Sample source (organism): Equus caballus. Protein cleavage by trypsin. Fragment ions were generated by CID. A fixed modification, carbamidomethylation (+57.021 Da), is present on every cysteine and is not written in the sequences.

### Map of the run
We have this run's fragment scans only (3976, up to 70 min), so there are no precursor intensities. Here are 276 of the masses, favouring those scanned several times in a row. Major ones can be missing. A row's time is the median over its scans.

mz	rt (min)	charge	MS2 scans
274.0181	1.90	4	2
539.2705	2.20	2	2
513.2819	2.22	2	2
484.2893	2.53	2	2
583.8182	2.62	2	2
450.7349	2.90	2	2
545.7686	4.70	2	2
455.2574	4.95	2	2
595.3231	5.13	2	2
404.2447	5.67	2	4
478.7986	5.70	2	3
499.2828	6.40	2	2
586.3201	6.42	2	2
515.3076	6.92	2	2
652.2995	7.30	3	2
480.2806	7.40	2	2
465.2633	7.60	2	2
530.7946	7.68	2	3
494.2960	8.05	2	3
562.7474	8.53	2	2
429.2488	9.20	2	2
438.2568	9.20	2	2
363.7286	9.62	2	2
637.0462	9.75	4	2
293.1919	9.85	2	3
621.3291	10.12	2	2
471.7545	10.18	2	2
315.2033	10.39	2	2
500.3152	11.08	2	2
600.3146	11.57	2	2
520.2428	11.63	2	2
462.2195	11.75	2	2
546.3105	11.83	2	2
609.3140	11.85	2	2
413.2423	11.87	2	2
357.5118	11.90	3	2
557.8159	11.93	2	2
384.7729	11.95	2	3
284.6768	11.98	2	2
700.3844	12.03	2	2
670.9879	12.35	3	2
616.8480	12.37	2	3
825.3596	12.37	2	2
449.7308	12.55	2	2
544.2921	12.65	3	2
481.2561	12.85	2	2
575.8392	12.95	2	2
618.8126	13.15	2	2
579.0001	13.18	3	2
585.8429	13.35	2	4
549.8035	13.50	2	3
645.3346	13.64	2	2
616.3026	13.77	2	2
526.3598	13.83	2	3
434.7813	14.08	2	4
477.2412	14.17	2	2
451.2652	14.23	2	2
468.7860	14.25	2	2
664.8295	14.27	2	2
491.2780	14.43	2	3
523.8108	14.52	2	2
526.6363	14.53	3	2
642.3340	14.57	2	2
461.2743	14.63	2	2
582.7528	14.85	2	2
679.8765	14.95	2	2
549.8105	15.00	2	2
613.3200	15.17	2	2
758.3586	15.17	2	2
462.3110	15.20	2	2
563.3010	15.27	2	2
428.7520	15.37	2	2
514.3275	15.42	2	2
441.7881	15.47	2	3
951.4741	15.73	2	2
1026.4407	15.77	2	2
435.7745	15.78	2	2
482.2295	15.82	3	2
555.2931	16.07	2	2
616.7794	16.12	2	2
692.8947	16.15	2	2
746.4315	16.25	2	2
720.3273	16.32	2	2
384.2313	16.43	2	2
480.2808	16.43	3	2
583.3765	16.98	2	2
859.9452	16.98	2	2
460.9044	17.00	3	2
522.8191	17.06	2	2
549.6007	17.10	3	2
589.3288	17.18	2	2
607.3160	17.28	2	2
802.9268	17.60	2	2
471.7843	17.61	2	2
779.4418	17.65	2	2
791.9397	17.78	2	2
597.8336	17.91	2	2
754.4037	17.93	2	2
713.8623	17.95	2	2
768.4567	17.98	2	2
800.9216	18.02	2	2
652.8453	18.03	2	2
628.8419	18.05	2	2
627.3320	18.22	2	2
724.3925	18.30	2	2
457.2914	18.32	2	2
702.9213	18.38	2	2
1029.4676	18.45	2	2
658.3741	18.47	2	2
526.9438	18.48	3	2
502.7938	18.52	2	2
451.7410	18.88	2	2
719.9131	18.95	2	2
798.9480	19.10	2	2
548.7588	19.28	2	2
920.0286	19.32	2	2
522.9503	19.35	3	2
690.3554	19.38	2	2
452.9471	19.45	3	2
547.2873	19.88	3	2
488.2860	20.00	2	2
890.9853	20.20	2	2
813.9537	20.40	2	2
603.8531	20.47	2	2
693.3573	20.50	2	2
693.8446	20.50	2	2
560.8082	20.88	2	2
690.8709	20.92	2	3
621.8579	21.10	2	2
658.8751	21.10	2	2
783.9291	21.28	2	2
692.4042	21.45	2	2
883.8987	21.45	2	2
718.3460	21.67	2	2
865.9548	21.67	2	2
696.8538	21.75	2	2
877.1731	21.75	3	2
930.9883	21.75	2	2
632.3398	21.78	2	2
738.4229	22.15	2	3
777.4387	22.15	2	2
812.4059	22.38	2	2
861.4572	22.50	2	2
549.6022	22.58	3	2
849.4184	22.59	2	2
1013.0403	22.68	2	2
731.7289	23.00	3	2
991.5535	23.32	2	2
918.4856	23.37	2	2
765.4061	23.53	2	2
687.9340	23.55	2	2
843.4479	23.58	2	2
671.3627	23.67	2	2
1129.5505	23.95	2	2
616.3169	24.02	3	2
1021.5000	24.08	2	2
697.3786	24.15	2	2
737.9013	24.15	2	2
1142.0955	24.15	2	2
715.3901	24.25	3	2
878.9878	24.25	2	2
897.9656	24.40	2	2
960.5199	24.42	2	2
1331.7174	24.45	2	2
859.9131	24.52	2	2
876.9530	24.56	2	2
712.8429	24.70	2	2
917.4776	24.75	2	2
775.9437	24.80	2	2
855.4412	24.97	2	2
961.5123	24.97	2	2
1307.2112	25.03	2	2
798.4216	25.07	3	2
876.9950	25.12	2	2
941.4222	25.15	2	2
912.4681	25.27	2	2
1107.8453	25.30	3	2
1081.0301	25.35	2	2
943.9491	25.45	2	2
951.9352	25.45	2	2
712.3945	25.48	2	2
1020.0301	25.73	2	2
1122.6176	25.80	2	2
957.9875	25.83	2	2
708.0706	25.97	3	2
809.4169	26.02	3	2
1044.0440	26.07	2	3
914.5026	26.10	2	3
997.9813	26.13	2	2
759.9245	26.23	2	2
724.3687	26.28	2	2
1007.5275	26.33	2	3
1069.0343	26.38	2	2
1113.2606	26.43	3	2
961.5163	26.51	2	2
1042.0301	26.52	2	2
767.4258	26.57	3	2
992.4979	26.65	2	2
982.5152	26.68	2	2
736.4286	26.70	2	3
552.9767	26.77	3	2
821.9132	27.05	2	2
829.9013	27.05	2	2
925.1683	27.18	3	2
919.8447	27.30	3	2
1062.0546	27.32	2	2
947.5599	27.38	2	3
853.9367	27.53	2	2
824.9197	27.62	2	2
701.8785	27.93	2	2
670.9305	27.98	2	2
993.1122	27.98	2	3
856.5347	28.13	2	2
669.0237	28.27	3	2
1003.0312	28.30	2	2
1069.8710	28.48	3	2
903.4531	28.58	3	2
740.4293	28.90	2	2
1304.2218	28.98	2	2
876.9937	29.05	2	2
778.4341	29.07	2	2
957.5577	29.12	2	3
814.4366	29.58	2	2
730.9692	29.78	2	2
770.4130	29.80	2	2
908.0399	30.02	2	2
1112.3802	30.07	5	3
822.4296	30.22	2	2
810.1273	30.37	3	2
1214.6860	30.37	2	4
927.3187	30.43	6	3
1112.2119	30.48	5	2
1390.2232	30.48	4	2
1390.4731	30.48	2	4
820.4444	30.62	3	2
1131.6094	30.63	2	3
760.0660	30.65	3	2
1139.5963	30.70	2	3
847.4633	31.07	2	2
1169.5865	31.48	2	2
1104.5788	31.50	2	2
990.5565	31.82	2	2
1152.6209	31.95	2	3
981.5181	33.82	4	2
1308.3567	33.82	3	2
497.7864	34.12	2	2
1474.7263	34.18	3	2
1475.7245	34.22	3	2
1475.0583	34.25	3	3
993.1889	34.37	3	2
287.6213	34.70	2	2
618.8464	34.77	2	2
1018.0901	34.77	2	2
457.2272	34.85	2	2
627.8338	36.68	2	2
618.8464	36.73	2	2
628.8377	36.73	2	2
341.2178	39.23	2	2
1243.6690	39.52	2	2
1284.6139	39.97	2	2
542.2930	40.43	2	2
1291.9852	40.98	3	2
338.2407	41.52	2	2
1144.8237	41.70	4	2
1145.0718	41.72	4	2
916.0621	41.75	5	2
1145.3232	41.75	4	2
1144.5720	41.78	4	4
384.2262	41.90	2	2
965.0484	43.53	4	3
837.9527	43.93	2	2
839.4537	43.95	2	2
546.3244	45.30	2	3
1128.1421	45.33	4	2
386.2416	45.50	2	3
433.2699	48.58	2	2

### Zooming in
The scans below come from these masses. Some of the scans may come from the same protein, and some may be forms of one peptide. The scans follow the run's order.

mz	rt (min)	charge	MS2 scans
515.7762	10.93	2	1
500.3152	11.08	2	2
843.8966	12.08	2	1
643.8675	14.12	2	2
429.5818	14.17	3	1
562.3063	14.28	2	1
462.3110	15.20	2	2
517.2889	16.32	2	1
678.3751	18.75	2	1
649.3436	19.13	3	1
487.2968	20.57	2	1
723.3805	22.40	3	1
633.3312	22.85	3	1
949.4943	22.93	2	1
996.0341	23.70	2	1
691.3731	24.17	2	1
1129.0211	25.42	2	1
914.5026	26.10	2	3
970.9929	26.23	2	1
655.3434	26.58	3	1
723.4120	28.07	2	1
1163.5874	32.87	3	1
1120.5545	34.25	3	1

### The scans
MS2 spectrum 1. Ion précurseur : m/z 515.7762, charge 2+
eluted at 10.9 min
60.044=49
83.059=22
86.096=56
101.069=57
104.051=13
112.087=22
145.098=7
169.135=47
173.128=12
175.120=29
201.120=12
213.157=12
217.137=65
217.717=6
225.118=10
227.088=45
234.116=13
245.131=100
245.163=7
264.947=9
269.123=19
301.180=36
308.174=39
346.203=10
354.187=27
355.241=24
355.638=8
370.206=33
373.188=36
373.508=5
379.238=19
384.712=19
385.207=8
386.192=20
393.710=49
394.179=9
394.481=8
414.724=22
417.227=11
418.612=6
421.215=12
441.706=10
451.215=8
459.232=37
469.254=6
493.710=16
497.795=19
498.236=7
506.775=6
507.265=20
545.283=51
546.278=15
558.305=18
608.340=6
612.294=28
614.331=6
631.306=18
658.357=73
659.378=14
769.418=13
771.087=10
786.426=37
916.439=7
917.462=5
Peak annotations: y_1 +R = 175.120 | y_3 +NQ = 417.227 | y_4 +Q = 545.283 | y_5 +L = 658.357 | y_6 +Q = 786.426 | y_6^2+ = 393.710 | y_7 +M = 917.462 | y_7^2+ = 459.232 | b_2 +LM = 245.131 | b_3 +Q = 373.188 | b_5 +LQ = 614.331 | y_6-17^2+ = 385.207 | b_4-17 = 469.254 | a_2 = 217.137 | parent-18^2+ = 506.775 | parent-17^2+ = 507.265 | internal-QLQ = 370.206 | immonium L/I = 86.096 | immonium M = 104.051 | immonium R-17 = 112.087
Ranked matches:
1. LMQLQNQR, 0.99
Protein: Ferritin (F6ULS5)

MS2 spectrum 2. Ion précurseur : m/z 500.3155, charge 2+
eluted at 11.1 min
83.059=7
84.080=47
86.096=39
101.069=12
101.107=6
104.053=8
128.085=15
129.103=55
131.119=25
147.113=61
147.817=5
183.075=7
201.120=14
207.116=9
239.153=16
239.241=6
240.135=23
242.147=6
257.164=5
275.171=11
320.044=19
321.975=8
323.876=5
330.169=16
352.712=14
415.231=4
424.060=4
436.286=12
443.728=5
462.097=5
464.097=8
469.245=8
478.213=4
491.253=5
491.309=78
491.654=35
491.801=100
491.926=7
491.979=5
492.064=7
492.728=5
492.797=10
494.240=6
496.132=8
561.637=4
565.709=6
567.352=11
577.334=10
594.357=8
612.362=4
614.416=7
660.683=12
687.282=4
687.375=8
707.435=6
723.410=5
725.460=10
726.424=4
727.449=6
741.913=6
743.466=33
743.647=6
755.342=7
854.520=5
Peak annotations: y_1 +K = 147.113 | y_2 +Q = 275.171 | y_5 +LLL = 614.416 | y_6 +E = 743.466 | y_7^2+ +K = 436.286 | b_2 +QK = 257.164 | b_5 +ELL = 612.362 | b_6 +L = 725.460 | y_1-18 = 129.103 | y_7-17 = 854.520 | b_2-18 = 239.153 | b_2-17 = 240.135 | b_5-18 = 594.357 | b_6-18 = 707.435 | a_1 = 101.069 | parent-18^2+ = 491.309 | parent-17^2+ = 491.801 | immonium K-17 = 84.080 | immonium L/I = 86.096 | immonium K = 101.107
Ranked matches:
1. QKELLLQK, 0.99
Protein: Outer dense fiber protein 2 (ODF2, A0A3Q2H439)

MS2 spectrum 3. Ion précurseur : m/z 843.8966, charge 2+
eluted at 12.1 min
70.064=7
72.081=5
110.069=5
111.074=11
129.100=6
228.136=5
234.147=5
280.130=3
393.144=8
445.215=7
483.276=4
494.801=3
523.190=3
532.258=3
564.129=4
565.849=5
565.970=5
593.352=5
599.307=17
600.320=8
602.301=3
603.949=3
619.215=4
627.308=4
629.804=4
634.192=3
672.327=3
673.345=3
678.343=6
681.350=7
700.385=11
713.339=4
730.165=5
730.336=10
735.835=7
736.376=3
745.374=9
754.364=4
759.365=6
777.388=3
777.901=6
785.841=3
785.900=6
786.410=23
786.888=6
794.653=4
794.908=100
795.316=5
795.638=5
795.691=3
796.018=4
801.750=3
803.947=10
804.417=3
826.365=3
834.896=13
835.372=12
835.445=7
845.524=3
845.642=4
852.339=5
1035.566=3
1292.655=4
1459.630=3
Peak annotations: y_2 +SK = 234.147 | y_5 +DLH = 599.307 | y_7 +HV = 835.445 | y_9 +TV = 1035.566 | y_11 +QE = 1292.655 | y_12 +S(+79.97) = 1459.630 | y_12^2+ = 730.336 | b_2 +VQ = 228.136 | b_4 +S(+79.97)Q = 523.190 | b_7 +ETV = 852.339 | y_6-17 = 681.350 | y_13-98^2+ = 745.374 | y_13-17^2+ = 785.841 | b_7-98 = 754.364 | b_12-98^2+ = 678.343 | parent-98^2+ = 794.908 | parent-18^2+ = 834.896 | parent-17^2+ = 835.372 | immonium V = 72.081 | immonium H = 110.069
Ranked matches:
1. VQS(+79.97)QETVHVDLHSK, 0.98
Protein: Calcium-binding tyrosine phosphorylation-regulated protein (CABYR, A0A3Q2H8I8)

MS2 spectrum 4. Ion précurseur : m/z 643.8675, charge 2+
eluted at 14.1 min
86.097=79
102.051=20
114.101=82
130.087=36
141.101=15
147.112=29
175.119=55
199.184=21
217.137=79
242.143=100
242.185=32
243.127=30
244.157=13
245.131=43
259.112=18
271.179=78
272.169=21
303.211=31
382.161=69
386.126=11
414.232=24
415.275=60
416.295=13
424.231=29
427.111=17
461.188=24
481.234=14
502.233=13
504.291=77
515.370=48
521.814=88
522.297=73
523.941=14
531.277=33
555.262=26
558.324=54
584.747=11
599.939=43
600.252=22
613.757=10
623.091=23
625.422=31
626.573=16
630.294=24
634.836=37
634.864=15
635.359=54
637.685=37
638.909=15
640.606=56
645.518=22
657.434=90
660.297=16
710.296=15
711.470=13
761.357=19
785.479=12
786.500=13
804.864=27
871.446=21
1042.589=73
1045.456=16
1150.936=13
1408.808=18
Peak annotations: y_1 +R = 175.119 | y_2 +K = 303.211 | y_3 +L = 416.295 | y_6 +GAL = 657.434 | y_9 +EQQ = 1042.589 | b_2 +LM = 245.131 | b_4 +EQ = 502.233 | b_5 +Q = 630.294 | b_8 +GAL = 871.446 | a_2 = 217.137 | parent-18^2+ = 634.864 | parent-17^2+ = 635.359 | immonium L/I = 86.097
Ranked matches:
1. LMEQQGALLKR, 0.99
Protein: Outer dense fiber protein 2 (ODF2, A0A3Q2H439)

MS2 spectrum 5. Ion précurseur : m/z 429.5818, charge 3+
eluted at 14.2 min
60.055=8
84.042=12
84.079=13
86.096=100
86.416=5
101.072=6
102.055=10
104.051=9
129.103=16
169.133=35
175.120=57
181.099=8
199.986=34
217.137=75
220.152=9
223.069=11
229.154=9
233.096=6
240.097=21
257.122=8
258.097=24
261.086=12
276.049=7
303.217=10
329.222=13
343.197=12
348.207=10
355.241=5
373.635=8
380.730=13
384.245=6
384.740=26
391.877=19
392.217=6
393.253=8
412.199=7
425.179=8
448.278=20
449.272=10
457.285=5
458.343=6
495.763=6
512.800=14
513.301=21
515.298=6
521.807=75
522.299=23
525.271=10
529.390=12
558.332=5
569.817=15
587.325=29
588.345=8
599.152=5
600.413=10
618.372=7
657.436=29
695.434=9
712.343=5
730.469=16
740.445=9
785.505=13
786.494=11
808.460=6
Same neutral mass as scan 4, in a different charge state and at about the same time. The peaks in common include scan 4's y_1, y_2 and y_6.
Peak annotations: y_1 +R = 175.120 | y_2 +K = 303.217 | y_4 +LL = 529.390 | y_5 +A = 600.413 | y_6 +G = 657.436 | y_6^2+ = 329.222 | y_7 +Q = 785.505 | y_7^2+ = 393.253 | y_8^2+ +Q = 457.285 | y_9^2+ +E = 521.807 | y_9^3+ = 348.207 | y_10^2+ +M = 587.325 | y_7-17^2+ = 384.740 | y_9-18^2+ = 512.800 | a_2 = 217.137 | immonium L/I = 86.096 | immonium Q = 101.072 | immonium E = 102.055 | immonium M = 104.051
Ranked matches:
1. LMEQQGALLKR, 0.99
Protein: Outer dense fiber protein 2 (ODF2, A0A3Q2H439)

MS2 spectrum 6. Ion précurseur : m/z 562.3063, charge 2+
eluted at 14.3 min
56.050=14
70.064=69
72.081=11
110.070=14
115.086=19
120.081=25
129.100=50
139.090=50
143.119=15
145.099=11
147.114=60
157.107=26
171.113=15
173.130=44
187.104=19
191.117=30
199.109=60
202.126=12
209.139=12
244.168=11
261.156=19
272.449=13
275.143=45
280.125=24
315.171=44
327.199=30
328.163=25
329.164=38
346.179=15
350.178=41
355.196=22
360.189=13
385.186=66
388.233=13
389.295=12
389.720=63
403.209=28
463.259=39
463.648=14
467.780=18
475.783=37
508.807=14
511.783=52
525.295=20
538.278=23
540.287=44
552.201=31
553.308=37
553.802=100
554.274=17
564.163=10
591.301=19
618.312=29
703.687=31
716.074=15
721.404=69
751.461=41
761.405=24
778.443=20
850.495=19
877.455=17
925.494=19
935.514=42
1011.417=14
Peak annotations: y_3 +VNR = 388.233 | y_4 +H = 525.295 | y_6 +PV = 721.404 | y_7 +G = 778.443 | y_7^2+ = 389.720 | y_8 +F = 925.494 | y_8^2+ = 463.259 | y_9^2+ +P = 511.783 | b_2 +TP = 199.109 | b_3 +F = 346.179 | y_7-17 = 761.405 | b_3-18 = 328.163 | b_4-18 = 385.186 | a_2 = 171.113 | parent-18^2+ = 553.308 | parent-17^2+ = 553.802 | immonium P = 70.064 | immonium V = 72.081 | immonium H = 110.070 | immonium F = 120.081
Ranked matches:
1. TPFGPVHVNR, 0.99
Protein: Radial spoke head protein 9 homolog (RSPH9, A0A9L0TK33)

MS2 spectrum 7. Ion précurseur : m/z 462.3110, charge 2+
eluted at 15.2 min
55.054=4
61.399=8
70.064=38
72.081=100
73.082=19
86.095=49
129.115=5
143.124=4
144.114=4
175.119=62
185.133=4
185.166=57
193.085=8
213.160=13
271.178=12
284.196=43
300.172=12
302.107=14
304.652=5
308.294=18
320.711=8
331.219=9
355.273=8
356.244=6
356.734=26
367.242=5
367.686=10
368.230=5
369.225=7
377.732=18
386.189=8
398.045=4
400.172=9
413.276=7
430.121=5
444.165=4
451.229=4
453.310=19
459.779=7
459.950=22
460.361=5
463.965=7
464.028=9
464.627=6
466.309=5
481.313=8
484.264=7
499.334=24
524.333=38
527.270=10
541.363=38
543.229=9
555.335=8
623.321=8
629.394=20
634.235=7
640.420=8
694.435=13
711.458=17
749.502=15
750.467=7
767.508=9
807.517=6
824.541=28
Peak annotations: y_1 +R = 175.119 | y_2 +R = 331.219 | y_4 +PL = 541.363 | y_4^2+ = 271.178 | y_5 +V = 640.420 | y_5^2+ = 320.711 | y_6 +A = 711.458 | y_7 +L = 824.541 | b_2 +VL = 213.160 | b_3 +A = 284.196 | b_7 = 749.502 | y_4-17 = 524.333 | y_6-17 = 694.435 | y_7-17 = 807.517 | a_2 = 185.166 | parent-18^2+ = 453.310 | internal-PLR = 367.242 | internal-VPLR = 466.309 | immonium P = 70.064 | immonium V = 72.081 | immonium L/I = 86.095
Ranked matches:
1. VLAVPLRR, 0.99
Protein: H1.7 linker histone, pseudo (A0A9L0T5M4)

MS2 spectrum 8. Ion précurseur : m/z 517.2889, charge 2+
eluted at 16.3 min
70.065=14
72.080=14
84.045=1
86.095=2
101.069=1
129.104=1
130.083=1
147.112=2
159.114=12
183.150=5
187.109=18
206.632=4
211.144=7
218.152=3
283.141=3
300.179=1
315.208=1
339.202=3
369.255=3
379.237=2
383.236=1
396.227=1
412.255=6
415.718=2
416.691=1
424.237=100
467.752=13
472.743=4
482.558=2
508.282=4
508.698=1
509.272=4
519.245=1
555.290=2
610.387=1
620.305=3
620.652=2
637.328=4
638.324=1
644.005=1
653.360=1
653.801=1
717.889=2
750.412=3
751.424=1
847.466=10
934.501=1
Peak annotations: y_1 +K = 147.112 | y_2 +A = 218.152 | y_5 +GFS = 509.272 | y_6 +Q = 637.328 | y_7 +I = 750.412 | y_8 +P = 847.466 | y_8^2+ = 424.237 | y_9 +S = 934.501 | y_9^2+ = 467.752 | b_2 +VS = 187.109 | y_1-18 = 129.104 | y_6-17 = 620.305 | y_8-17^2+ = 415.718 | b_4-18 = 379.237 | a_2 = 159.114 | parent-18^2+ = 508.282 | internal-PI-28 = 183.150 | internal-PI = 211.144 | internal-PIQ = 339.202 | immonium P = 70.065 | immonium V = 72.080 | immonium Q-17 = 84.045 | immonium L/I = 86.095
Ranked matches:
1. VSPIQGFSAK, 0.99
Protein: Cytochrome c oxidase subunit 4 isoform 1, mitochondrial (COX4I1, F6ZKC8)

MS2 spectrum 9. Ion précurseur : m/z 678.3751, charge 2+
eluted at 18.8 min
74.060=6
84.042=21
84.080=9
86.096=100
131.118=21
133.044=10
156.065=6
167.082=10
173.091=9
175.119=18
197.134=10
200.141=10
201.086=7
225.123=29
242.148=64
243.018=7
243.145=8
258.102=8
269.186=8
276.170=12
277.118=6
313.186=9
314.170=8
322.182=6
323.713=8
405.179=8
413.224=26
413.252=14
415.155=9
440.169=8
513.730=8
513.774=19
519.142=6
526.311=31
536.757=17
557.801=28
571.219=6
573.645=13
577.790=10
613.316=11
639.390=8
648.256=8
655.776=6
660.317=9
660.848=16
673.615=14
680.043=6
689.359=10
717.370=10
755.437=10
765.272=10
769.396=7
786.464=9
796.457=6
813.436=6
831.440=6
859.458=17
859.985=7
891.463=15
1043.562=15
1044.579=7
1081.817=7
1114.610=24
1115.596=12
Peak annotations: y_1 +R = 175.119 | y_2 +T = 276.170 | y_3 +H = 413.224 | y_4 +L = 526.311 | y_5 +I = 639.390 | y_6 +F = 786.464 | y_8 +QE = 1043.562 | y_9 +A = 1114.610 | y_9^2+ = 557.801 | b_2 +LQ = 242.148 | b_3 +A = 313.186 | b_6 +QEF = 717.370 | y_8-17^2+ = 513.774 | y_10-17^2+ = 613.316 | b_2-17 = 225.123 | a_6 = 689.359 | internal-EF = 277.118 | internal-QEF = 405.179 | immonium T = 74.060 | immonium L/I = 86.096
Ranked matches:
1. LQAQEFILHTR, 0.99
Protein: Phosphoinositide phospholipase C (PLCZ1, A0A0B4KE72)

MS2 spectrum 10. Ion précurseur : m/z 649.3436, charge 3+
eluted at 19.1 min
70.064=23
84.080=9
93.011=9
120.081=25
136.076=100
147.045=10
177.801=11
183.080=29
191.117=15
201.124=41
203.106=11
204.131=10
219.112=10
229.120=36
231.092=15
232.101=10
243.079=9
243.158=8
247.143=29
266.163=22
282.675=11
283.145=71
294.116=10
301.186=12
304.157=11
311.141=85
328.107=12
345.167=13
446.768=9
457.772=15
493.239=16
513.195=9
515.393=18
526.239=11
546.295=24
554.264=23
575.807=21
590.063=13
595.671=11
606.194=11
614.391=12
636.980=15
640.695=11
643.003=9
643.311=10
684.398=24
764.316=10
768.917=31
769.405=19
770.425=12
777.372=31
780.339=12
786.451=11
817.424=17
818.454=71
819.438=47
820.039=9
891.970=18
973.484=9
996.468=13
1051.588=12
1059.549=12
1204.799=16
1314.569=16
Peak annotations: y_5 = 614.391 | y_7 +GD = 786.451 | y_8^2+ +K = 457.772 | y_9 +H = 1051.588 | y_14^2+ = 768.917 | y_15^2+ +V = 818.454 | y_16^2+ +F = 891.970 | b_2 +YF = 311.141 | b_7-18 = 764.316 | a_2 = 283.145 | immonium K-17 = 84.080 | immonium F = 120.081 | immonium Y = 136.076
Ranked matches:
1. YFVGDEALHKGDVLQVR, 0.90
Protein: Actin related protein T2 (ACTRT2, F7DVW3)

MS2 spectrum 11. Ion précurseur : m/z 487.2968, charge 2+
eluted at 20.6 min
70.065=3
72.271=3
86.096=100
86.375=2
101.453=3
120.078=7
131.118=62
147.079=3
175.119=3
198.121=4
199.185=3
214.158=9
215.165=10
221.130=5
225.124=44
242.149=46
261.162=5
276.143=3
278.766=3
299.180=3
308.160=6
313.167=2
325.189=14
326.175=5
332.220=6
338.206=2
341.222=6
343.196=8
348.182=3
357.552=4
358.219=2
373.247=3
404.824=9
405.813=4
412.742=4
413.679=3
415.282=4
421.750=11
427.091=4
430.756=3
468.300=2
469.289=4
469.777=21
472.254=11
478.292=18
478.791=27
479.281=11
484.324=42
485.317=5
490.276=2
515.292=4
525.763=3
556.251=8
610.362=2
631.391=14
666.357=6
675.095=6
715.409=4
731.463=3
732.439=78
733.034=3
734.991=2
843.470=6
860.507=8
Peak annotations: y_1 +R = 175.119 | y_4 +PLV = 484.324 | y_5 +F = 631.391 | y_6 +T = 732.439 | y_7 +Q = 860.507 | y_7^2+ = 430.756 | b_2 +LQ = 242.149 | b_3 +T = 343.196 | b_4 +F = 490.276 | y_6-17 = 715.409 | y_7-17 = 843.470 | y_7-18^2+ = 421.750 | b_2-17 = 225.124 | b_3-18 = 325.189 | b_3-17 = 326.175 | b_4-18 = 472.254 | a_2 = 214.158 | parent-18^2+ = 478.292 | parent-17^2+ = 478.791 | immonium P = 70.065 | immonium L/I = 86.096 | immonium F = 120.078
Ranked matches:
1. LQTFPLVR, 0.99
Protein: Dynein light chain (DNAL4, A0A9L0SSF7)

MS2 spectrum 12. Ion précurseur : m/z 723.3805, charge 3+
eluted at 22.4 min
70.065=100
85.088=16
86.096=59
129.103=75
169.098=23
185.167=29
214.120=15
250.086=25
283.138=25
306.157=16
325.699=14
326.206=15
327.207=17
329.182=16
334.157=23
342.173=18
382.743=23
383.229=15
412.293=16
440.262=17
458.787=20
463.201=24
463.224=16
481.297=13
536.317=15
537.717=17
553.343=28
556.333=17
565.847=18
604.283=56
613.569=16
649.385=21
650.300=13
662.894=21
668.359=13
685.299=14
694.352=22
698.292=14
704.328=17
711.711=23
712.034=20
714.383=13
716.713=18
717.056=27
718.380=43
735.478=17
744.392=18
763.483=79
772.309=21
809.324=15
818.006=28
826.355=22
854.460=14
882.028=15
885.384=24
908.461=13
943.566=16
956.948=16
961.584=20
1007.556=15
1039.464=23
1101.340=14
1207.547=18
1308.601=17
Peak annotations: y_6 = 698.292 | y_7 +Q = 826.355 | y_9 +NV = 1039.464 | y_11 +PA = 1207.547 | y_11^2+ = 604.283 | y_12 +T = 1308.601 | b_4 = 440.262 | b_5 +L = 553.343 | b_6^2+ +P = 325.699 | b_7 +L = 763.483 | b_9 +PT = 961.584 | b_9^2+ = 481.297 | y_7-17 = 809.324 | b_5-17 = 536.317 | b_9-18 = 943.566 | b_11-18^2+ = 556.333 | b_13-18^2+ = 662.894 | internal-PAN = 283.138 | immonium P = 70.065 | immonium L/I = 86.096
Ranked matches:
1. RPSVLPLPTPANVQYDGMGR, 0.90
Protein: Uncharacterized protein (A0A9L0RLM6)

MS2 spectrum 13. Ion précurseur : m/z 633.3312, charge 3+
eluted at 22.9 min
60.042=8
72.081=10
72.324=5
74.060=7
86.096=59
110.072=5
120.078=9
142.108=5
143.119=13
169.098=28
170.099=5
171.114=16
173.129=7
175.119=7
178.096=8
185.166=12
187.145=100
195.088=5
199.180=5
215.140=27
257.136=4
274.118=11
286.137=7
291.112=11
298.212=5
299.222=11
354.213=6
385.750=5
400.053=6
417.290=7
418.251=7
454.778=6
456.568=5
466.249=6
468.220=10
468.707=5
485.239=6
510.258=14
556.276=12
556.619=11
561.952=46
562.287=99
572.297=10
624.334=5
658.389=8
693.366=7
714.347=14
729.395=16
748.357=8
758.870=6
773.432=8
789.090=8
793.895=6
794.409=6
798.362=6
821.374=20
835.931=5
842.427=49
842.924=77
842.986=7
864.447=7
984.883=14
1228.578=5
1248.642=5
Peak annotations: y_1 +R = 175.119 | y_10^2+ = 624.334 | y_13^2+ +AMH = 793.895 | y_14^2+ +P = 842.427 | y_14^3+ = 561.952 | b_2 +TL = 215.140 | a_1 = 74.060 | a_2 = 187.145 | immonium V = 72.081 | immonium L/I = 86.096 | immonium H = 110.072 | y_14^2+ iso1 = 842.924
Ranked matches:
1. TLPAMHFVDHSFQVIR, 0.90
Protein: Zona pellucida binding protein 2 (ZPBP2, A0A9L0SAS8)

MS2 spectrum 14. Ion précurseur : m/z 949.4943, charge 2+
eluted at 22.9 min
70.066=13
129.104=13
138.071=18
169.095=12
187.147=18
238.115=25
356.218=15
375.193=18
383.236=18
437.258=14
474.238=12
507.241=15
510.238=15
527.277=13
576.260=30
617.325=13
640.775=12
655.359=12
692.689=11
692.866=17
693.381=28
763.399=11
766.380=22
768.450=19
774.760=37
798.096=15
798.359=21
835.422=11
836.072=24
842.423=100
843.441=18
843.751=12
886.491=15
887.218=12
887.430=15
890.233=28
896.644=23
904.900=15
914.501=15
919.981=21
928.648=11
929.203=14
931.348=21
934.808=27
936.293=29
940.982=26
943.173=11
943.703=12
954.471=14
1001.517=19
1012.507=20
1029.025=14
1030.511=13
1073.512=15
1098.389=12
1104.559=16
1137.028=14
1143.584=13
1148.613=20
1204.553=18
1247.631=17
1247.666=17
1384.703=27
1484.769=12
Peak annotations: y_7 = 886.491 | y_8 +D = 1001.517 | y_10 +FV = 1247.666 | y_11 +H = 1384.703 | y_11^2+ = 692.866 | y_14^2+ +PAM = 842.423 | b_4 = 383.236 | b_9 = 1012.507 | a_2 = 187.147 | parent-17^2+ = 940.982 | immonium P = 70.066
Ranked matches:
1. TLPAMHFVDHSFQVIR, 0.90
Protein: Zona pellucida binding protein 2 (ZPBP2, A0A9L0SAS8)

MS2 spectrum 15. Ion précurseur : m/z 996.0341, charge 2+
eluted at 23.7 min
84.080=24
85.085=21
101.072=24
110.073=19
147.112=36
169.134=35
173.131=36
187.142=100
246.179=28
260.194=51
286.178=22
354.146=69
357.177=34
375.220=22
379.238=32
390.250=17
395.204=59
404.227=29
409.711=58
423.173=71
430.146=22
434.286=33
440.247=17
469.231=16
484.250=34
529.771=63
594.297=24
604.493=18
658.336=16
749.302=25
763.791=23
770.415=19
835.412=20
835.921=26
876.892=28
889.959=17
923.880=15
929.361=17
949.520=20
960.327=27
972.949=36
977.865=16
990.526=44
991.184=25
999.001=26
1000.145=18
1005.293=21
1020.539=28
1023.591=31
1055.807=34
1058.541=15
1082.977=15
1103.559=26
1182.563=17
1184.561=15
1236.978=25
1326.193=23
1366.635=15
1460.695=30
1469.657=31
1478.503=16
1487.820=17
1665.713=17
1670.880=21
Peak annotations: y_1 +K = 147.112 | y_2 +V = 246.179 | y_3 +E = 375.220 | b_3 +TIA = 286.178 | b_13 = 1487.820 | a_2 = 187.142 | immonium K-17 = 84.080
Ranked matches:
1. TIASEIIEKYEPIEEVK, 0.90
Protein: Phosphoinositide phospholipase C (PLCZ1, A0A0B4KE72)

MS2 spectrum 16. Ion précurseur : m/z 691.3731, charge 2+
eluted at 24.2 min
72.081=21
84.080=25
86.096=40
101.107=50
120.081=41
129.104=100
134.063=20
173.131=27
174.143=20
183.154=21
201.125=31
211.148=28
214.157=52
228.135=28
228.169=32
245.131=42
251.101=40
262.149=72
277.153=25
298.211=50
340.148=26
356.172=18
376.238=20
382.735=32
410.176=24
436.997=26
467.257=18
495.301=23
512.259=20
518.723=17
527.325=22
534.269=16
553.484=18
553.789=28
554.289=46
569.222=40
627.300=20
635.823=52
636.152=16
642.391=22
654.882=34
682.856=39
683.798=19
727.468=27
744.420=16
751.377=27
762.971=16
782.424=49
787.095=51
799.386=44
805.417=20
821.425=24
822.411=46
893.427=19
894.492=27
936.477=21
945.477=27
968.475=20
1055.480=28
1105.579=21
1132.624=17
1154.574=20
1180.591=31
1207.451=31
Peak annotations: y_4 = 512.259 | y_8 = 968.475 | y_10 +VS = 1154.574 | b_2 +KV = 228.169 | b_6 = 642.391 | y_1-18 = 129.104 | b_2-17 = 211.148 | a_1 = 101.107 | parent-17^2+ = 682.856 | immonium V = 72.081 | immonium K-17 = 84.080 | immonium L/I = 86.096 | immonium F = 120.081
Ranked matches:
1. KVVSDLIDSFMK, 0.90
Protein: A-kinase anchoring protein 3 (AKAP3, A0A3Q2HIA1)

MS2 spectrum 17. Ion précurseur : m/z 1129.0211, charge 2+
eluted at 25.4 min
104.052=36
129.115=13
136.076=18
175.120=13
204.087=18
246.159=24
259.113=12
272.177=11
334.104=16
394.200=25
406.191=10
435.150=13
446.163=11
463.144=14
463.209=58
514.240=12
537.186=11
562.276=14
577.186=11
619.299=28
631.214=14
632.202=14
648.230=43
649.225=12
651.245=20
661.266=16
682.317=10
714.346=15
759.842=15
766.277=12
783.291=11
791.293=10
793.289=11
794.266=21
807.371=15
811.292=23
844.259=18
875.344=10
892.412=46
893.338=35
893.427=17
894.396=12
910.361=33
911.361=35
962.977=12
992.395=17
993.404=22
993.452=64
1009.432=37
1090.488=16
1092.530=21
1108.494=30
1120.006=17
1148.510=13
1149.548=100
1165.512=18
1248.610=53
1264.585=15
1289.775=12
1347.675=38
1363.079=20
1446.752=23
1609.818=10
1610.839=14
Peak annotations: y_1 +R = 175.120 | y_2 +A = 246.159 | y_3 +C = 406.191 | y_4 +G = 463.209 | y_5 +V = 562.276 | y_6 +G = 619.299 | y_8 +SW = 892.412 | y_9 +T = 993.452 | y_10 +V = 1092.530 | y_11 +G = 1149.548 | y_12 +V = 1248.610 | y_13 +V = 1347.675 | y_14 +V = 1446.752 | y_15 +Y = 1609.818 | b_3 +DSM = 334.104 | b_4 +E = 463.144 | b_5 +N = 577.186 | b_6 +A = 648.230 | b_7 +Y = 811.292 | b_8 +V = 910.361 | b_9 +V = 1009.432 | b_10 +V = 1108.494 | b_11 +G = 1165.512 | b_12 +V = 1264.585 | b_6-17 = 631.214 | b_7-18 = 793.289 | b_7-17 = 794.266 | b_8-17 = 893.338 | b_9-17 = 992.395 | b_10-18 = 1090.488 | b_11-17 = 1148.510 | parent-18^2+ = 1120.006 | immonium M = 104.052 | immonium Y = 136.076 | b_8 iso1 = 911.361
Ranked matches:
1. DSMENAYVVVGVTSWGVGCAR, 0.99
Protein: Acrosin (ACR, F6ZRT9)

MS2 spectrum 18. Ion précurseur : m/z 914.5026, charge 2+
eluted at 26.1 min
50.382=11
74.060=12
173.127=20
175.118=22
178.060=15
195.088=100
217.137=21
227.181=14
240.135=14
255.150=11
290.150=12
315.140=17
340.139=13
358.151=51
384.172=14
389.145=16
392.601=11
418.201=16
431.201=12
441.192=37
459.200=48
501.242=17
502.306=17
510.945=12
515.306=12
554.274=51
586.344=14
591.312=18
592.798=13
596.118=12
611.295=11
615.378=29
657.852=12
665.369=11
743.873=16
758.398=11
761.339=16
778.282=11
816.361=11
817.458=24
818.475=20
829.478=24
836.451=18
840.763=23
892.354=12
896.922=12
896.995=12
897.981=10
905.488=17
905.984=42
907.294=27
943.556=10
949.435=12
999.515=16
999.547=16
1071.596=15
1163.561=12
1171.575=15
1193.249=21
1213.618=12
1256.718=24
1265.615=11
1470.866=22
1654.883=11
Peak annotations: y_1 +R = 175.118 | y_2 +D = 290.150 | y_4 +VL = 502.306 | y_5 +L = 615.378 | y_7 +VD = 829.478 | y_9 +EI = 1071.596 | y_11 +GK = 1256.718 | y_13 +TI = 1470.866 | y_14^2+ +Y = 817.458 | b_2 +GH = 195.088 | b_3 +Y = 358.151 | b_4 +T = 459.200 | b_9 = 999.515 | b_11 +VD = 1213.618 | b_3-18 = 340.139 | b_4-18 = 441.192 | b_5-18 = 554.274 | b_6-18 = 611.295 | a_4 = 431.201 | parent-18^2+ = 905.488 | parent-17^2+ = 905.984 | immonium T = 74.060
Ranked matches:
1. GHYTIGKEIVDLVLDR, 0.99
Protein: Tubulin alpha chain (LOC100072403, A0A3Q2HH45)

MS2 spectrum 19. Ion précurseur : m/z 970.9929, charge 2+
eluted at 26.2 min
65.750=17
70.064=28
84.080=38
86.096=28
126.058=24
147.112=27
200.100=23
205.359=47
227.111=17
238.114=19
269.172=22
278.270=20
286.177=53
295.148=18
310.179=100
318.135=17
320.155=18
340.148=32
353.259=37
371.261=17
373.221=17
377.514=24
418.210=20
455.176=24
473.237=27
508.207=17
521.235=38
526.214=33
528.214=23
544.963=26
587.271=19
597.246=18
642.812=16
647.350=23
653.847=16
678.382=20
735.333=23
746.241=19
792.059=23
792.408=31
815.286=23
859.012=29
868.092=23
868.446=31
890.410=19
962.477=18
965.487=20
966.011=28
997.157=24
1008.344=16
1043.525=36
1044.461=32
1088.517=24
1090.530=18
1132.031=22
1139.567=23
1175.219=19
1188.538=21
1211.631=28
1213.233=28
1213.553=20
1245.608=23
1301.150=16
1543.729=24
Peak annotations: y_1 +K = 147.112 | y_2 +Y = 310.179 | y_3 +Y = 473.237 | y_10 = 1245.608 | b_3 +LAT = 286.177 | b_12 = 1211.631 | b_7-18 = 678.382 | parent-17^2+ = 962.477 | immonium P = 70.064 | immonium K-17 = 84.080 | immonium L/I = 86.096
Ranked matches:
1. LATLPEAPPAIDWAYYK with a sodium ion in place of a proton (+21.982 Da) (unlocalised), 0.35
Protein: ATP synthase peripheral stalk subunit d (ATP5PD, A0A9L0TAI0), if the peptide is right

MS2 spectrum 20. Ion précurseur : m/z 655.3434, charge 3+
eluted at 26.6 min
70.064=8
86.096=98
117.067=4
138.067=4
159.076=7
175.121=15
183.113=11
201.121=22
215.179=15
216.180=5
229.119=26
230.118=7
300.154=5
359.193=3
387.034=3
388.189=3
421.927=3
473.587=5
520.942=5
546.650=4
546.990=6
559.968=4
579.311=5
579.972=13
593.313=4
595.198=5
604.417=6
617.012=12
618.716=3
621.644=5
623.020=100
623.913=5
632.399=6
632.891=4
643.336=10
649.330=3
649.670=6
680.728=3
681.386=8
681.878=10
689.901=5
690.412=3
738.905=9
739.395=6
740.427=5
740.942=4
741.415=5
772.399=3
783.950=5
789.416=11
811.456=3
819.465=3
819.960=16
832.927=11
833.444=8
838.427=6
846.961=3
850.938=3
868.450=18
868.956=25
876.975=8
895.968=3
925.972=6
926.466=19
Peak annotations: y_1 +R = 175.121 | y_10^2+ = 681.386 | y_11^2+ +D = 738.905 | y_12^2+ +T = 789.416 | y_13^2+ +S = 832.927 | y_14^2+ +A = 868.450 | y_15^2+ +D = 925.972 | b_2 +LD = 229.119 | b_3 +A = 300.154 | y_10-98^2+ = 632.399 | y_11-98^2+ = 689.901 | y_12-98^2+ = 740.427 | y_13-98^2+ = 783.950 | y_14-98^2+ = 819.465 | y_15-98^2+ = 876.975 | a_2 = 201.121 | parent-18^3+ = 649.330 | parent-17^3+ = 649.670 | internal-AS = 159.076 | immonium P = 70.064 | immonium L/I = 86.096 | y_14^2+ iso1 = 868.956
Ranked matches:
1. LDASTDPVRVLS(+79.97)WLRR, 0.75
Protein: A-kinase anchoring protein 3 (AKAP3, A0A3Q2HIA1), if the peptide is right

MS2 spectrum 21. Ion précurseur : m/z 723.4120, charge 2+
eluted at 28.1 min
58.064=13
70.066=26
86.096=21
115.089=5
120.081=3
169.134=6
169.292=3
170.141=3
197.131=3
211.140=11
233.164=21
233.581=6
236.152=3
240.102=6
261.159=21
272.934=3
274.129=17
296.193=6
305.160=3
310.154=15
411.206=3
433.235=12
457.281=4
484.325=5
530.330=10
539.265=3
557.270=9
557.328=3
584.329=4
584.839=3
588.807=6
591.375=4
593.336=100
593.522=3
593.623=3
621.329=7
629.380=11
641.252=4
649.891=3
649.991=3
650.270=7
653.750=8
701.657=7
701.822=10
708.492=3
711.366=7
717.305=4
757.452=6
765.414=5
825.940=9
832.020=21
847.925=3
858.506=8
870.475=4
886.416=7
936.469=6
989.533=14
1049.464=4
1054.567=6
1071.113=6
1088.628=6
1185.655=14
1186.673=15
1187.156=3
Peak annotations: y_4 = 530.330 | y_6 +QV = 757.452 | y_7 +T = 858.506 | y_8 +M = 989.533 | y_9 +V = 1088.628 | y_10 +P = 1185.655 | y_10^2+ = 593.336 | y_11^2+ +L = 649.891 | b_2 +FL = 261.159 | b_4 +PV = 457.281 | y_10-18^2+ = 584.329 | a_2 = 233.164 | immonium P = 70.066 | immonium L/I = 86.096 | immonium F = 120.081
Ranked matches:
1. FLPVMTQVLLER, 0.99
Protein: EF-hand calcium binding domain 2 (EFCAB2, F6ZHW5)

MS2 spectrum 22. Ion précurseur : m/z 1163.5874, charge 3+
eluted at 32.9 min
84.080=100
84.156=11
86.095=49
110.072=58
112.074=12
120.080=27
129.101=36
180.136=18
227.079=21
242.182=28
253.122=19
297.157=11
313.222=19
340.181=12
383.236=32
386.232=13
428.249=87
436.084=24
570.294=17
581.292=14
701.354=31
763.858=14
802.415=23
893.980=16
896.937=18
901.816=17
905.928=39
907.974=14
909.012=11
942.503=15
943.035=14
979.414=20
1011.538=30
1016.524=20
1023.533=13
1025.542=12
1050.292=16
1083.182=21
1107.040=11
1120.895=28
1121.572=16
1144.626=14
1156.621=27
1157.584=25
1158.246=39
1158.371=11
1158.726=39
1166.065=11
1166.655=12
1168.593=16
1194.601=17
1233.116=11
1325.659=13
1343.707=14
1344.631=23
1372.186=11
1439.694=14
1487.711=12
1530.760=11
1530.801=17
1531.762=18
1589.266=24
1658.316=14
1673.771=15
Peak annotations: y_9 = 1023.533 | y_13 = 1325.659 | y_15 +GG = 1439.694 | y_17 +SF = 1673.771 | y_18^2+ +H = 905.928 | y_22^2+ = 1166.065 | y_23^2+ +G = 1194.601 | y_29^2+ = 1530.760 | b_2 +KL = 242.182 | b_3 +A = 313.222 | b_4 +D = 428.249 | b_6 +LC = 701.354 | b_7 +T = 802.415 | b_11 = 1157.584 | b_16^2+ = 907.974 | b_24^2+ = 1233.116 | y_18-18^2+ = 896.937 | b_11-18^2+ = 570.294 | b_17-18^2+ = 942.503 | b_18-17^2+ = 1016.524 | immonium K-17 = 84.080 | immonium L/I = 86.095 | immonium H = 110.072 | immonium F = 120.080
Ranked matches:
1. KLADLCTGLQGFLIFHSFGGGTGSGFASLLMER selected as M+1, 0.90
Protein: Tubulin alpha chain (LOC100072403, A0A3Q2HH45)

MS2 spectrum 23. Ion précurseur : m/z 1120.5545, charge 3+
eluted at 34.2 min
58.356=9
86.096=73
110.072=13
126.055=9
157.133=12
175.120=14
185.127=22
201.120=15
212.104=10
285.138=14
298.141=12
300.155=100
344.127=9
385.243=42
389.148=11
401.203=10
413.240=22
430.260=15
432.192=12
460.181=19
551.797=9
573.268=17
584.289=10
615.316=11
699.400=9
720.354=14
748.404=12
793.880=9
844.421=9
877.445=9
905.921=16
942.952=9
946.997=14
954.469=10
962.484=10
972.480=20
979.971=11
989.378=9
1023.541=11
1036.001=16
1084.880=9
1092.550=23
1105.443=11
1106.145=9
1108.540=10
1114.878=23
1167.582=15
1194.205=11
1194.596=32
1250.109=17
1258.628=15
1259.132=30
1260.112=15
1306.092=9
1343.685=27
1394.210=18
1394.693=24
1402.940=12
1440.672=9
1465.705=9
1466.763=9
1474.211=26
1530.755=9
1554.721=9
Peak annotations: y_1 +R = 175.120 | y_6 = 748.404 | y_9 +GFA = 1023.541 | y_11 +GS = 1167.582 | y_11^2+ = 584.289 | y_15^2+ = 720.354 | y_16^2+ +F = 793.880 | y_18^2+ +HS = 905.921 | y_20^2+ +IF = 1036.001 | y_21^2+ +L = 1092.550 | y_23^2+ +GF = 1194.596 | y_24^2+ +Q = 1258.628 | y_26^2+ +GL = 1343.685 | y_27^2+ +T = 1394.210 | y_28^2+ +C = 1474.211 | y_29^2+ +L = 1530.755 | b_2 +LA = 185.127 | b_3 +D = 300.155 | b_4 +L = 413.240 | b_5 +C = 573.268 | b_8 +TGL = 844.421 | b_9 +Q = 972.480 | y_24-17^2+ = 1250.109 | y_28-17^2+ = 1465.705 | b_9-18 = 954.469 | a_2 = 157.133 | a_4 = 385.243 | parent-17^3+ = 1114.878 | internal-DLC = 389.148 | internal-LCTG = 432.192 | immonium L/I = 86.096 | immonium H = 110.072 | y_24^2+ iso1 = 1259.132
Ranked matches:
1. LADLCTGLQGFLIFHSFGGGTGSGFASLLMER, 0.99
Protein: Tubulin alpha chain (LOC100072403, A0A3Q2HH45)

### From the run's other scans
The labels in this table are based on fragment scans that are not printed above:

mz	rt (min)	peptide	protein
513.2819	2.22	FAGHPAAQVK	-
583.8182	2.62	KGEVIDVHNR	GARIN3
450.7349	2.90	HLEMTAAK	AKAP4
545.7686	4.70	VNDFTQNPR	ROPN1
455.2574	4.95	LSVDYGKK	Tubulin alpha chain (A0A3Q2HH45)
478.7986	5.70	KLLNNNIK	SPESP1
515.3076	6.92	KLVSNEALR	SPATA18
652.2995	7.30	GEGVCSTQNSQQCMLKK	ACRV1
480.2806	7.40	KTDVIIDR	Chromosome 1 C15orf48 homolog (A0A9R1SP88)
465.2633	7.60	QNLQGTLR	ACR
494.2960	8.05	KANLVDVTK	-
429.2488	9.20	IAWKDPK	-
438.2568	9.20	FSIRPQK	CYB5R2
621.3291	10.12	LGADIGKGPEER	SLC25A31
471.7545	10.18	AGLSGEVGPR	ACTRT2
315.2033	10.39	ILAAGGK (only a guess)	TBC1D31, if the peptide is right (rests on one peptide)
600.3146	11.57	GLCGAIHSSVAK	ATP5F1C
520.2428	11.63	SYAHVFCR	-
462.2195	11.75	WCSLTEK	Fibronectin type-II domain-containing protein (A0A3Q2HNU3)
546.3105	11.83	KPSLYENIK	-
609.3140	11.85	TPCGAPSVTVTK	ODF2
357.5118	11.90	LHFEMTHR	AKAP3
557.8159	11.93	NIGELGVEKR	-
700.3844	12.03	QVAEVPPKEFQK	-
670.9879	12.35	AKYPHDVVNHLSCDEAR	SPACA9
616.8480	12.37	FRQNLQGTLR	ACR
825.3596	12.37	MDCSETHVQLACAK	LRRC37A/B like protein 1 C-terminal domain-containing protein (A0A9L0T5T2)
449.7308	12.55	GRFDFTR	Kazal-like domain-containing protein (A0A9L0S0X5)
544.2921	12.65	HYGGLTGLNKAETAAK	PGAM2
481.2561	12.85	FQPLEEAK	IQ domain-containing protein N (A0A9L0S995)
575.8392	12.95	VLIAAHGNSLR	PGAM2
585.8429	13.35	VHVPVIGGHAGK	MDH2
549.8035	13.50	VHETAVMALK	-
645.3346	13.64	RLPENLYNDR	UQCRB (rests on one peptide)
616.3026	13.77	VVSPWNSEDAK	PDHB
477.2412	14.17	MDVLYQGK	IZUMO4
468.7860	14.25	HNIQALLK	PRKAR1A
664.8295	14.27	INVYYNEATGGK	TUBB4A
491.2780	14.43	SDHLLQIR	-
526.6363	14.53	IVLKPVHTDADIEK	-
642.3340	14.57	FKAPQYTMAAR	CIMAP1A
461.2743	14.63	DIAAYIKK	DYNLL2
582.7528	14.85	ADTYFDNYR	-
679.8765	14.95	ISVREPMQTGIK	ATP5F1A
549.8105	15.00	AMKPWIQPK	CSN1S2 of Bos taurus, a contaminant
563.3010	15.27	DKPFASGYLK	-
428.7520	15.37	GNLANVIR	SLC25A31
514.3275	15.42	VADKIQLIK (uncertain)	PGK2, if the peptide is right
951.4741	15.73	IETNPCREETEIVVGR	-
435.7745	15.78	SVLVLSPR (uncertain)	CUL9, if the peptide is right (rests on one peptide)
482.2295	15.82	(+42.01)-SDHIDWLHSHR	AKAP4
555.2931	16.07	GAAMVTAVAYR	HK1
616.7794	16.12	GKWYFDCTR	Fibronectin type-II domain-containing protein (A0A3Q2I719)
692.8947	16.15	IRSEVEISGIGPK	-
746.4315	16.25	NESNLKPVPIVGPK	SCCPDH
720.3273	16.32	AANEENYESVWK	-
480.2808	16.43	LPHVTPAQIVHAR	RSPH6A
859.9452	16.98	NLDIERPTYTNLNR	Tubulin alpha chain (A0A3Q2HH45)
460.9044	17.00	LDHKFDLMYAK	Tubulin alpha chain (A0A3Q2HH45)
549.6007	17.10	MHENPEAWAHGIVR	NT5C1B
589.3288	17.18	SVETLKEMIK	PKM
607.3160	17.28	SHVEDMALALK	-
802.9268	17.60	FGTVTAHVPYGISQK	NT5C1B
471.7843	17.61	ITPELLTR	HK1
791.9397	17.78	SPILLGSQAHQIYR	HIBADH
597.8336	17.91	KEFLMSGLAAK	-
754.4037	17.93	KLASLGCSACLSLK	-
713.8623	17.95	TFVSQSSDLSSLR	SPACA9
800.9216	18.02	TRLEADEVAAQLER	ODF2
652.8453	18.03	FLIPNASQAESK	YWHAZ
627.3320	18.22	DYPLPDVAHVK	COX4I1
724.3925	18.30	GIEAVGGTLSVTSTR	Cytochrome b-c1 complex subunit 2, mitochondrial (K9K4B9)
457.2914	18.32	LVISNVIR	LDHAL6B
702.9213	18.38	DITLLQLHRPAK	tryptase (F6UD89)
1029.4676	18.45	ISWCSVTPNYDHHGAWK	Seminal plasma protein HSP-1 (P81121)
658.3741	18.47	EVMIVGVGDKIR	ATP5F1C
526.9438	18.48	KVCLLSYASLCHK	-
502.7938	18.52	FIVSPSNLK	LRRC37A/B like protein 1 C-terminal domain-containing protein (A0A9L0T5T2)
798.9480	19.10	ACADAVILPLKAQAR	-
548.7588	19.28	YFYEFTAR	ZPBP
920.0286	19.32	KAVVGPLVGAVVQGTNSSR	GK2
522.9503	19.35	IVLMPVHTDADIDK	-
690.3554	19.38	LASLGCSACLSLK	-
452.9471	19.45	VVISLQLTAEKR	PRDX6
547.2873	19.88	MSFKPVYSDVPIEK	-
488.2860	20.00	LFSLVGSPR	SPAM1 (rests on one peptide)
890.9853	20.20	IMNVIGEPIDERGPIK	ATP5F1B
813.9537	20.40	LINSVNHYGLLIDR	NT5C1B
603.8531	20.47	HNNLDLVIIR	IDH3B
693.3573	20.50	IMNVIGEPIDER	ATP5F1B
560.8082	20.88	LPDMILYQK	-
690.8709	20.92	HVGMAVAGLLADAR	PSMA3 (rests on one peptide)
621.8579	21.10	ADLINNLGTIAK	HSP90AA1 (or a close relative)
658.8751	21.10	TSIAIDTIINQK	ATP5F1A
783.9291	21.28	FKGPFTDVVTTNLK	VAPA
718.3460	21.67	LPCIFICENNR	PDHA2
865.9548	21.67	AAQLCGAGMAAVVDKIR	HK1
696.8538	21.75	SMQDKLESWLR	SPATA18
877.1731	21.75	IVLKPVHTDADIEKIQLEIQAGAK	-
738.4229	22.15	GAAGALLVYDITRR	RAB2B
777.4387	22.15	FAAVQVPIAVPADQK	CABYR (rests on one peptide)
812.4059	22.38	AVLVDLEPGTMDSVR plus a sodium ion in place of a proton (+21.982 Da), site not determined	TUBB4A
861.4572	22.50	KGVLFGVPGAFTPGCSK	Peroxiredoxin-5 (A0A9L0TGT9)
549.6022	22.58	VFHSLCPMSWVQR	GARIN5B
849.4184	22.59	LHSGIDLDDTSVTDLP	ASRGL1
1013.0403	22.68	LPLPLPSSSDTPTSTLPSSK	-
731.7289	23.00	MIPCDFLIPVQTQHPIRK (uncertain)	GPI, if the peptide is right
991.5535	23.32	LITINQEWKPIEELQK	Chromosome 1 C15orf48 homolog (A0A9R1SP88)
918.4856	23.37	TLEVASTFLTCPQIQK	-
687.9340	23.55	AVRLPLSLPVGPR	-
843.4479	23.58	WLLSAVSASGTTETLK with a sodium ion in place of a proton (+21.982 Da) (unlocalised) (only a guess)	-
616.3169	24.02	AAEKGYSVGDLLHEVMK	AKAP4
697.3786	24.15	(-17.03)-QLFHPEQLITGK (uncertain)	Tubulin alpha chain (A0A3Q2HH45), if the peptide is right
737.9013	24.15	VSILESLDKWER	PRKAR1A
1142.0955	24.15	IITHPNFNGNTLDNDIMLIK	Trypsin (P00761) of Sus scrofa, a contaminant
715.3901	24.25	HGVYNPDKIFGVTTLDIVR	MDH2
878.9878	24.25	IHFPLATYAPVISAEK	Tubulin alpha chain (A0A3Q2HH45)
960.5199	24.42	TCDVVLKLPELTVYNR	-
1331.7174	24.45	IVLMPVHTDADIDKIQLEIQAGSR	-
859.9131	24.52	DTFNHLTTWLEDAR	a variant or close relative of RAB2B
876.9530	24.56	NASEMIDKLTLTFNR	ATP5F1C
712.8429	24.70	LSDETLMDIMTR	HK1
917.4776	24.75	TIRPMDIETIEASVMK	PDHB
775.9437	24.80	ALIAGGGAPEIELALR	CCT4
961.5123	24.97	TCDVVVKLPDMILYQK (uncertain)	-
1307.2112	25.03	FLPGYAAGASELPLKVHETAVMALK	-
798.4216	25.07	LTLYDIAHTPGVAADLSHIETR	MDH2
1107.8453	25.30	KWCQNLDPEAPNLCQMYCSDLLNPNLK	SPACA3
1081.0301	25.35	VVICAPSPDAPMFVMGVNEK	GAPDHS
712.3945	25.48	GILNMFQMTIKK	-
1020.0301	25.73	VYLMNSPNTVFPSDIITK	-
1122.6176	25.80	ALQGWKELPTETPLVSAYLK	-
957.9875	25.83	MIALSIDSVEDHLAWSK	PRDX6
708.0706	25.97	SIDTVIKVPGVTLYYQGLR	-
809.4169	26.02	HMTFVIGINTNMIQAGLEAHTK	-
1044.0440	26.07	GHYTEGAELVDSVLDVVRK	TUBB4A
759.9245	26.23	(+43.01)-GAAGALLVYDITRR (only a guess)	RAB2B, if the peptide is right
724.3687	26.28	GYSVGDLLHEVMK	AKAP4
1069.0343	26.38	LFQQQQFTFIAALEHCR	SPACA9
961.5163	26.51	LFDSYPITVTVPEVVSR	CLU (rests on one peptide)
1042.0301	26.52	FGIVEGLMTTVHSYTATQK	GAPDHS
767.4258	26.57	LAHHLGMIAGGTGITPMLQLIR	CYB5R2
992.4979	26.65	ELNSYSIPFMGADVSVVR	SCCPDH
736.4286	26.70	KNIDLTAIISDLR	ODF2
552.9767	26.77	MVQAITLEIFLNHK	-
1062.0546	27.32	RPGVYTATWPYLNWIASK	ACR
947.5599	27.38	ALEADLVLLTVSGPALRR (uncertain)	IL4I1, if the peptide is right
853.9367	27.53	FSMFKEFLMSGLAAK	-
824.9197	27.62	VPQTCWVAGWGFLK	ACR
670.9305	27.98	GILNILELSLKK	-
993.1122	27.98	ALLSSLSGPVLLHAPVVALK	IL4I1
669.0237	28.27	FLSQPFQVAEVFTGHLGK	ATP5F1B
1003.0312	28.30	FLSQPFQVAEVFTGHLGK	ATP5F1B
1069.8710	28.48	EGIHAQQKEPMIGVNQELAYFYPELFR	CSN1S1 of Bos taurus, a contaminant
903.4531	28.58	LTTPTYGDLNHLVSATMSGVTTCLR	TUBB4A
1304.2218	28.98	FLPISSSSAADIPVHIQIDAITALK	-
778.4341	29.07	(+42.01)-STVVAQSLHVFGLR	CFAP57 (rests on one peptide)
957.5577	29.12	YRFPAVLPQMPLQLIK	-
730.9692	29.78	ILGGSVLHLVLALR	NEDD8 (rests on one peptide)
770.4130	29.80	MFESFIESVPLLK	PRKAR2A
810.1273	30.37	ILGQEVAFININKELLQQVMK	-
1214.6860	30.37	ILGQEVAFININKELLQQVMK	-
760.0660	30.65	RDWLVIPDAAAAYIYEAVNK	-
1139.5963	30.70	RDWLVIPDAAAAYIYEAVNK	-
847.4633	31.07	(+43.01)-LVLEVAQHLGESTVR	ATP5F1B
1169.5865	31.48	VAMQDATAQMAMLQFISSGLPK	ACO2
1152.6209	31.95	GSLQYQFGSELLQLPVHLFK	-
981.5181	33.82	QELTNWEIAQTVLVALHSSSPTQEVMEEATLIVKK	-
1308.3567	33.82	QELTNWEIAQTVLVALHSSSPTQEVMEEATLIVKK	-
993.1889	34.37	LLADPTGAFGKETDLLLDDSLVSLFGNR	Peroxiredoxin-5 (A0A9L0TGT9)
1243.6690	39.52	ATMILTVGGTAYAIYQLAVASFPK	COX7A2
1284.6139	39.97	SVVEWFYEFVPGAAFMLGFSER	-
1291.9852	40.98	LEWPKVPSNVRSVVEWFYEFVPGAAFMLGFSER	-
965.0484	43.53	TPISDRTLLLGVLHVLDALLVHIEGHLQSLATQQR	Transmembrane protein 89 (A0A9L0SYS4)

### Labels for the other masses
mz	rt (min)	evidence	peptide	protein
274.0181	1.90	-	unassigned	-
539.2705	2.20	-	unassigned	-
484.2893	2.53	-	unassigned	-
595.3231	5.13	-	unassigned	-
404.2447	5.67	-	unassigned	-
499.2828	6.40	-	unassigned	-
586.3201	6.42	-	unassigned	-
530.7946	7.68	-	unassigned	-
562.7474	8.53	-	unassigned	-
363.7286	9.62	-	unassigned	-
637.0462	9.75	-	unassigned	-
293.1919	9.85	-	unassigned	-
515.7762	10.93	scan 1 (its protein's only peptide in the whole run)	LMQLQNQR	Ferritin (F6ULS5) (rests on one peptide)
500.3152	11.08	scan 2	QKELLLQK	ODF2
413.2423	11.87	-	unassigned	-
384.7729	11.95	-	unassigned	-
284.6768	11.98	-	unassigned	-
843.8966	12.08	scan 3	VQS(+79.97)QETVHVDLHSK	CABYR
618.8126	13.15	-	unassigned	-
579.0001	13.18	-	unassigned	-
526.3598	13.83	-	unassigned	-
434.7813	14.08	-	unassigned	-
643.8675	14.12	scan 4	LMEQQGALLKR	ODF2
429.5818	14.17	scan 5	LMEQQGALLKR	ODF2
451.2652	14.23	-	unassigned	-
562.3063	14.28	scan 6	TPFGPVHVNR	RSPH9
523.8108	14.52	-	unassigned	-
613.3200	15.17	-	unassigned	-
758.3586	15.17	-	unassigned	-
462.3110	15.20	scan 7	VLAVPLRR	H1.7 linker histone, pseudo (A0A9L0T5M4)
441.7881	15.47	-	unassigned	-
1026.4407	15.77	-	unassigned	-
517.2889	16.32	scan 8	VSPIQGFSAK	COX4I1
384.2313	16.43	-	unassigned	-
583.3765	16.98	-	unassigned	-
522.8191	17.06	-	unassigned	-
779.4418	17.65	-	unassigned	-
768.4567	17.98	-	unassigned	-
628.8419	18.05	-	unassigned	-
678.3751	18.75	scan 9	LQAQEFILHTR	PLCZ1
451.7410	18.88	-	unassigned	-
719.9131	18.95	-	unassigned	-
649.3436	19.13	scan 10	YFVGDEALHKGDVLQVR	ACTRT2
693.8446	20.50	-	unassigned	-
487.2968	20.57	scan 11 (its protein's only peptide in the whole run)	LQTFPLVR	DNAL4 (rests on one peptide)
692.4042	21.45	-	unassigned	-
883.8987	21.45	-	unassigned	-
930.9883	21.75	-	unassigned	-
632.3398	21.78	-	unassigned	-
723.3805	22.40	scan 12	RPSVLPLPTPANVQYDGMGR	Uncharacterized protein (A0A9L0RLM6)
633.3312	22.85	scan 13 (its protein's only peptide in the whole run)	TLPAMHFVDHSFQVIR	ZPBP2 (rests on one peptide)
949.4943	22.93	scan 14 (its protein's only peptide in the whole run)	TLPAMHFVDHSFQVIR	ZPBP2 (rests on one peptide)
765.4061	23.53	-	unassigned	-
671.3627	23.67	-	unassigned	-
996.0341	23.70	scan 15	TIASEIIEKYEPIEEVK	PLCZ1
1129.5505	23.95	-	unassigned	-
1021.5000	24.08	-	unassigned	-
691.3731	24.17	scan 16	KVVSDLIDSFMK	AKAP3
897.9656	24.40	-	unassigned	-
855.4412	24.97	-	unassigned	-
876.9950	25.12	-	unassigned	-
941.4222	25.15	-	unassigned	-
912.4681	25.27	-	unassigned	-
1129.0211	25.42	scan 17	DSMENAYVVVGVTSWGVGCAR	ACR
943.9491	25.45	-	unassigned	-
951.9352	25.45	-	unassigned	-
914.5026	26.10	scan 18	GHYTIGKEIVDLVLDR	Tubulin alpha chain (A0A3Q2HH45)
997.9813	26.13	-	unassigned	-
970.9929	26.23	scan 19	LATLPEAPPAIDWAYYK + a sodium ion in place of a proton (+21.982 Da) (site open) (only a guess)	ATP5PD, if the peptide is right
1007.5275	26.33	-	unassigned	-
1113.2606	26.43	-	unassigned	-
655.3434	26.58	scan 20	LDASTDPVRVLS(+79.97)WLRR (uncertain)	AKAP3, if the peptide is right
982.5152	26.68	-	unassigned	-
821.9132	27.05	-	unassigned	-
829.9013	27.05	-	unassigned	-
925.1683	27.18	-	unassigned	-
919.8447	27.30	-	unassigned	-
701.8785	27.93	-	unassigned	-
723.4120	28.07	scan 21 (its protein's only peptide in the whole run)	FLPVMTQVLLER	EFCAB2 (rests on one peptide)
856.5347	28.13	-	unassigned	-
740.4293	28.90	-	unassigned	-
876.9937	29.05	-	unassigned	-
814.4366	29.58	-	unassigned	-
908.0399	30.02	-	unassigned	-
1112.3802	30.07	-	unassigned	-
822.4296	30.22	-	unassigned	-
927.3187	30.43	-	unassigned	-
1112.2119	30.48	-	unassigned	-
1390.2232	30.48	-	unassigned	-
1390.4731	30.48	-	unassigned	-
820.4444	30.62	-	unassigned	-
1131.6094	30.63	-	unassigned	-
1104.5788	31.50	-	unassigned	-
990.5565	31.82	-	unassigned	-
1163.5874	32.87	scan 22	KLADLCTGLQGFLIFHSFGGGTGSGFASLLMER selected as M+1	Tubulin alpha chain (A0A3Q2HH45)
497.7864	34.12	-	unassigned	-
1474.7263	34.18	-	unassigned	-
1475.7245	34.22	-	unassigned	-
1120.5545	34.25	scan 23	LADLCTGLQGFLIFHSFGGGTGSGFASLLMER	Tubulin alpha chain (A0A3Q2HH45)
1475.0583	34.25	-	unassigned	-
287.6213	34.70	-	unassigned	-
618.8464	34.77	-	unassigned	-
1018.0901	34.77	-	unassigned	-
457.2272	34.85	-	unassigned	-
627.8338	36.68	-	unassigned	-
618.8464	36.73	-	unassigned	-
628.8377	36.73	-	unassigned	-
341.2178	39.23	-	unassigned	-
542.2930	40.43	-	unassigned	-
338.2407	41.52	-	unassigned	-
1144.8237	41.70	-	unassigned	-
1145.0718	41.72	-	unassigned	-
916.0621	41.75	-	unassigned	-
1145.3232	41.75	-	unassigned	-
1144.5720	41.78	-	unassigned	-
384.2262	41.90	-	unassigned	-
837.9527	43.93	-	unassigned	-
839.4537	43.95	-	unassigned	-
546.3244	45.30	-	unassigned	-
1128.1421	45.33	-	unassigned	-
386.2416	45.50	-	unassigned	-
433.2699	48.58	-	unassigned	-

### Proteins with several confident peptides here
- Scans 2, 4 and 5: 2 peptides of Outer dense fiber protein 2 (ODF2, A0A3Q2H439). These scans cover residues 335-342 and 369-379 of its 912 residues.
- Scans 9 and 15: 2 peptides of Phosphoinositide phospholipase C (PLCZ1, A0A0B4KE72). These scans cover residues 108-124 and 418-428 of its 638 residues.
- Scans 18, 22 and 23: 3 peptides of Tubulin alpha chain (LOC100072403, A0A3Q2HH45). These scans cover residues 191-206 and 209-241 of its 535 residues.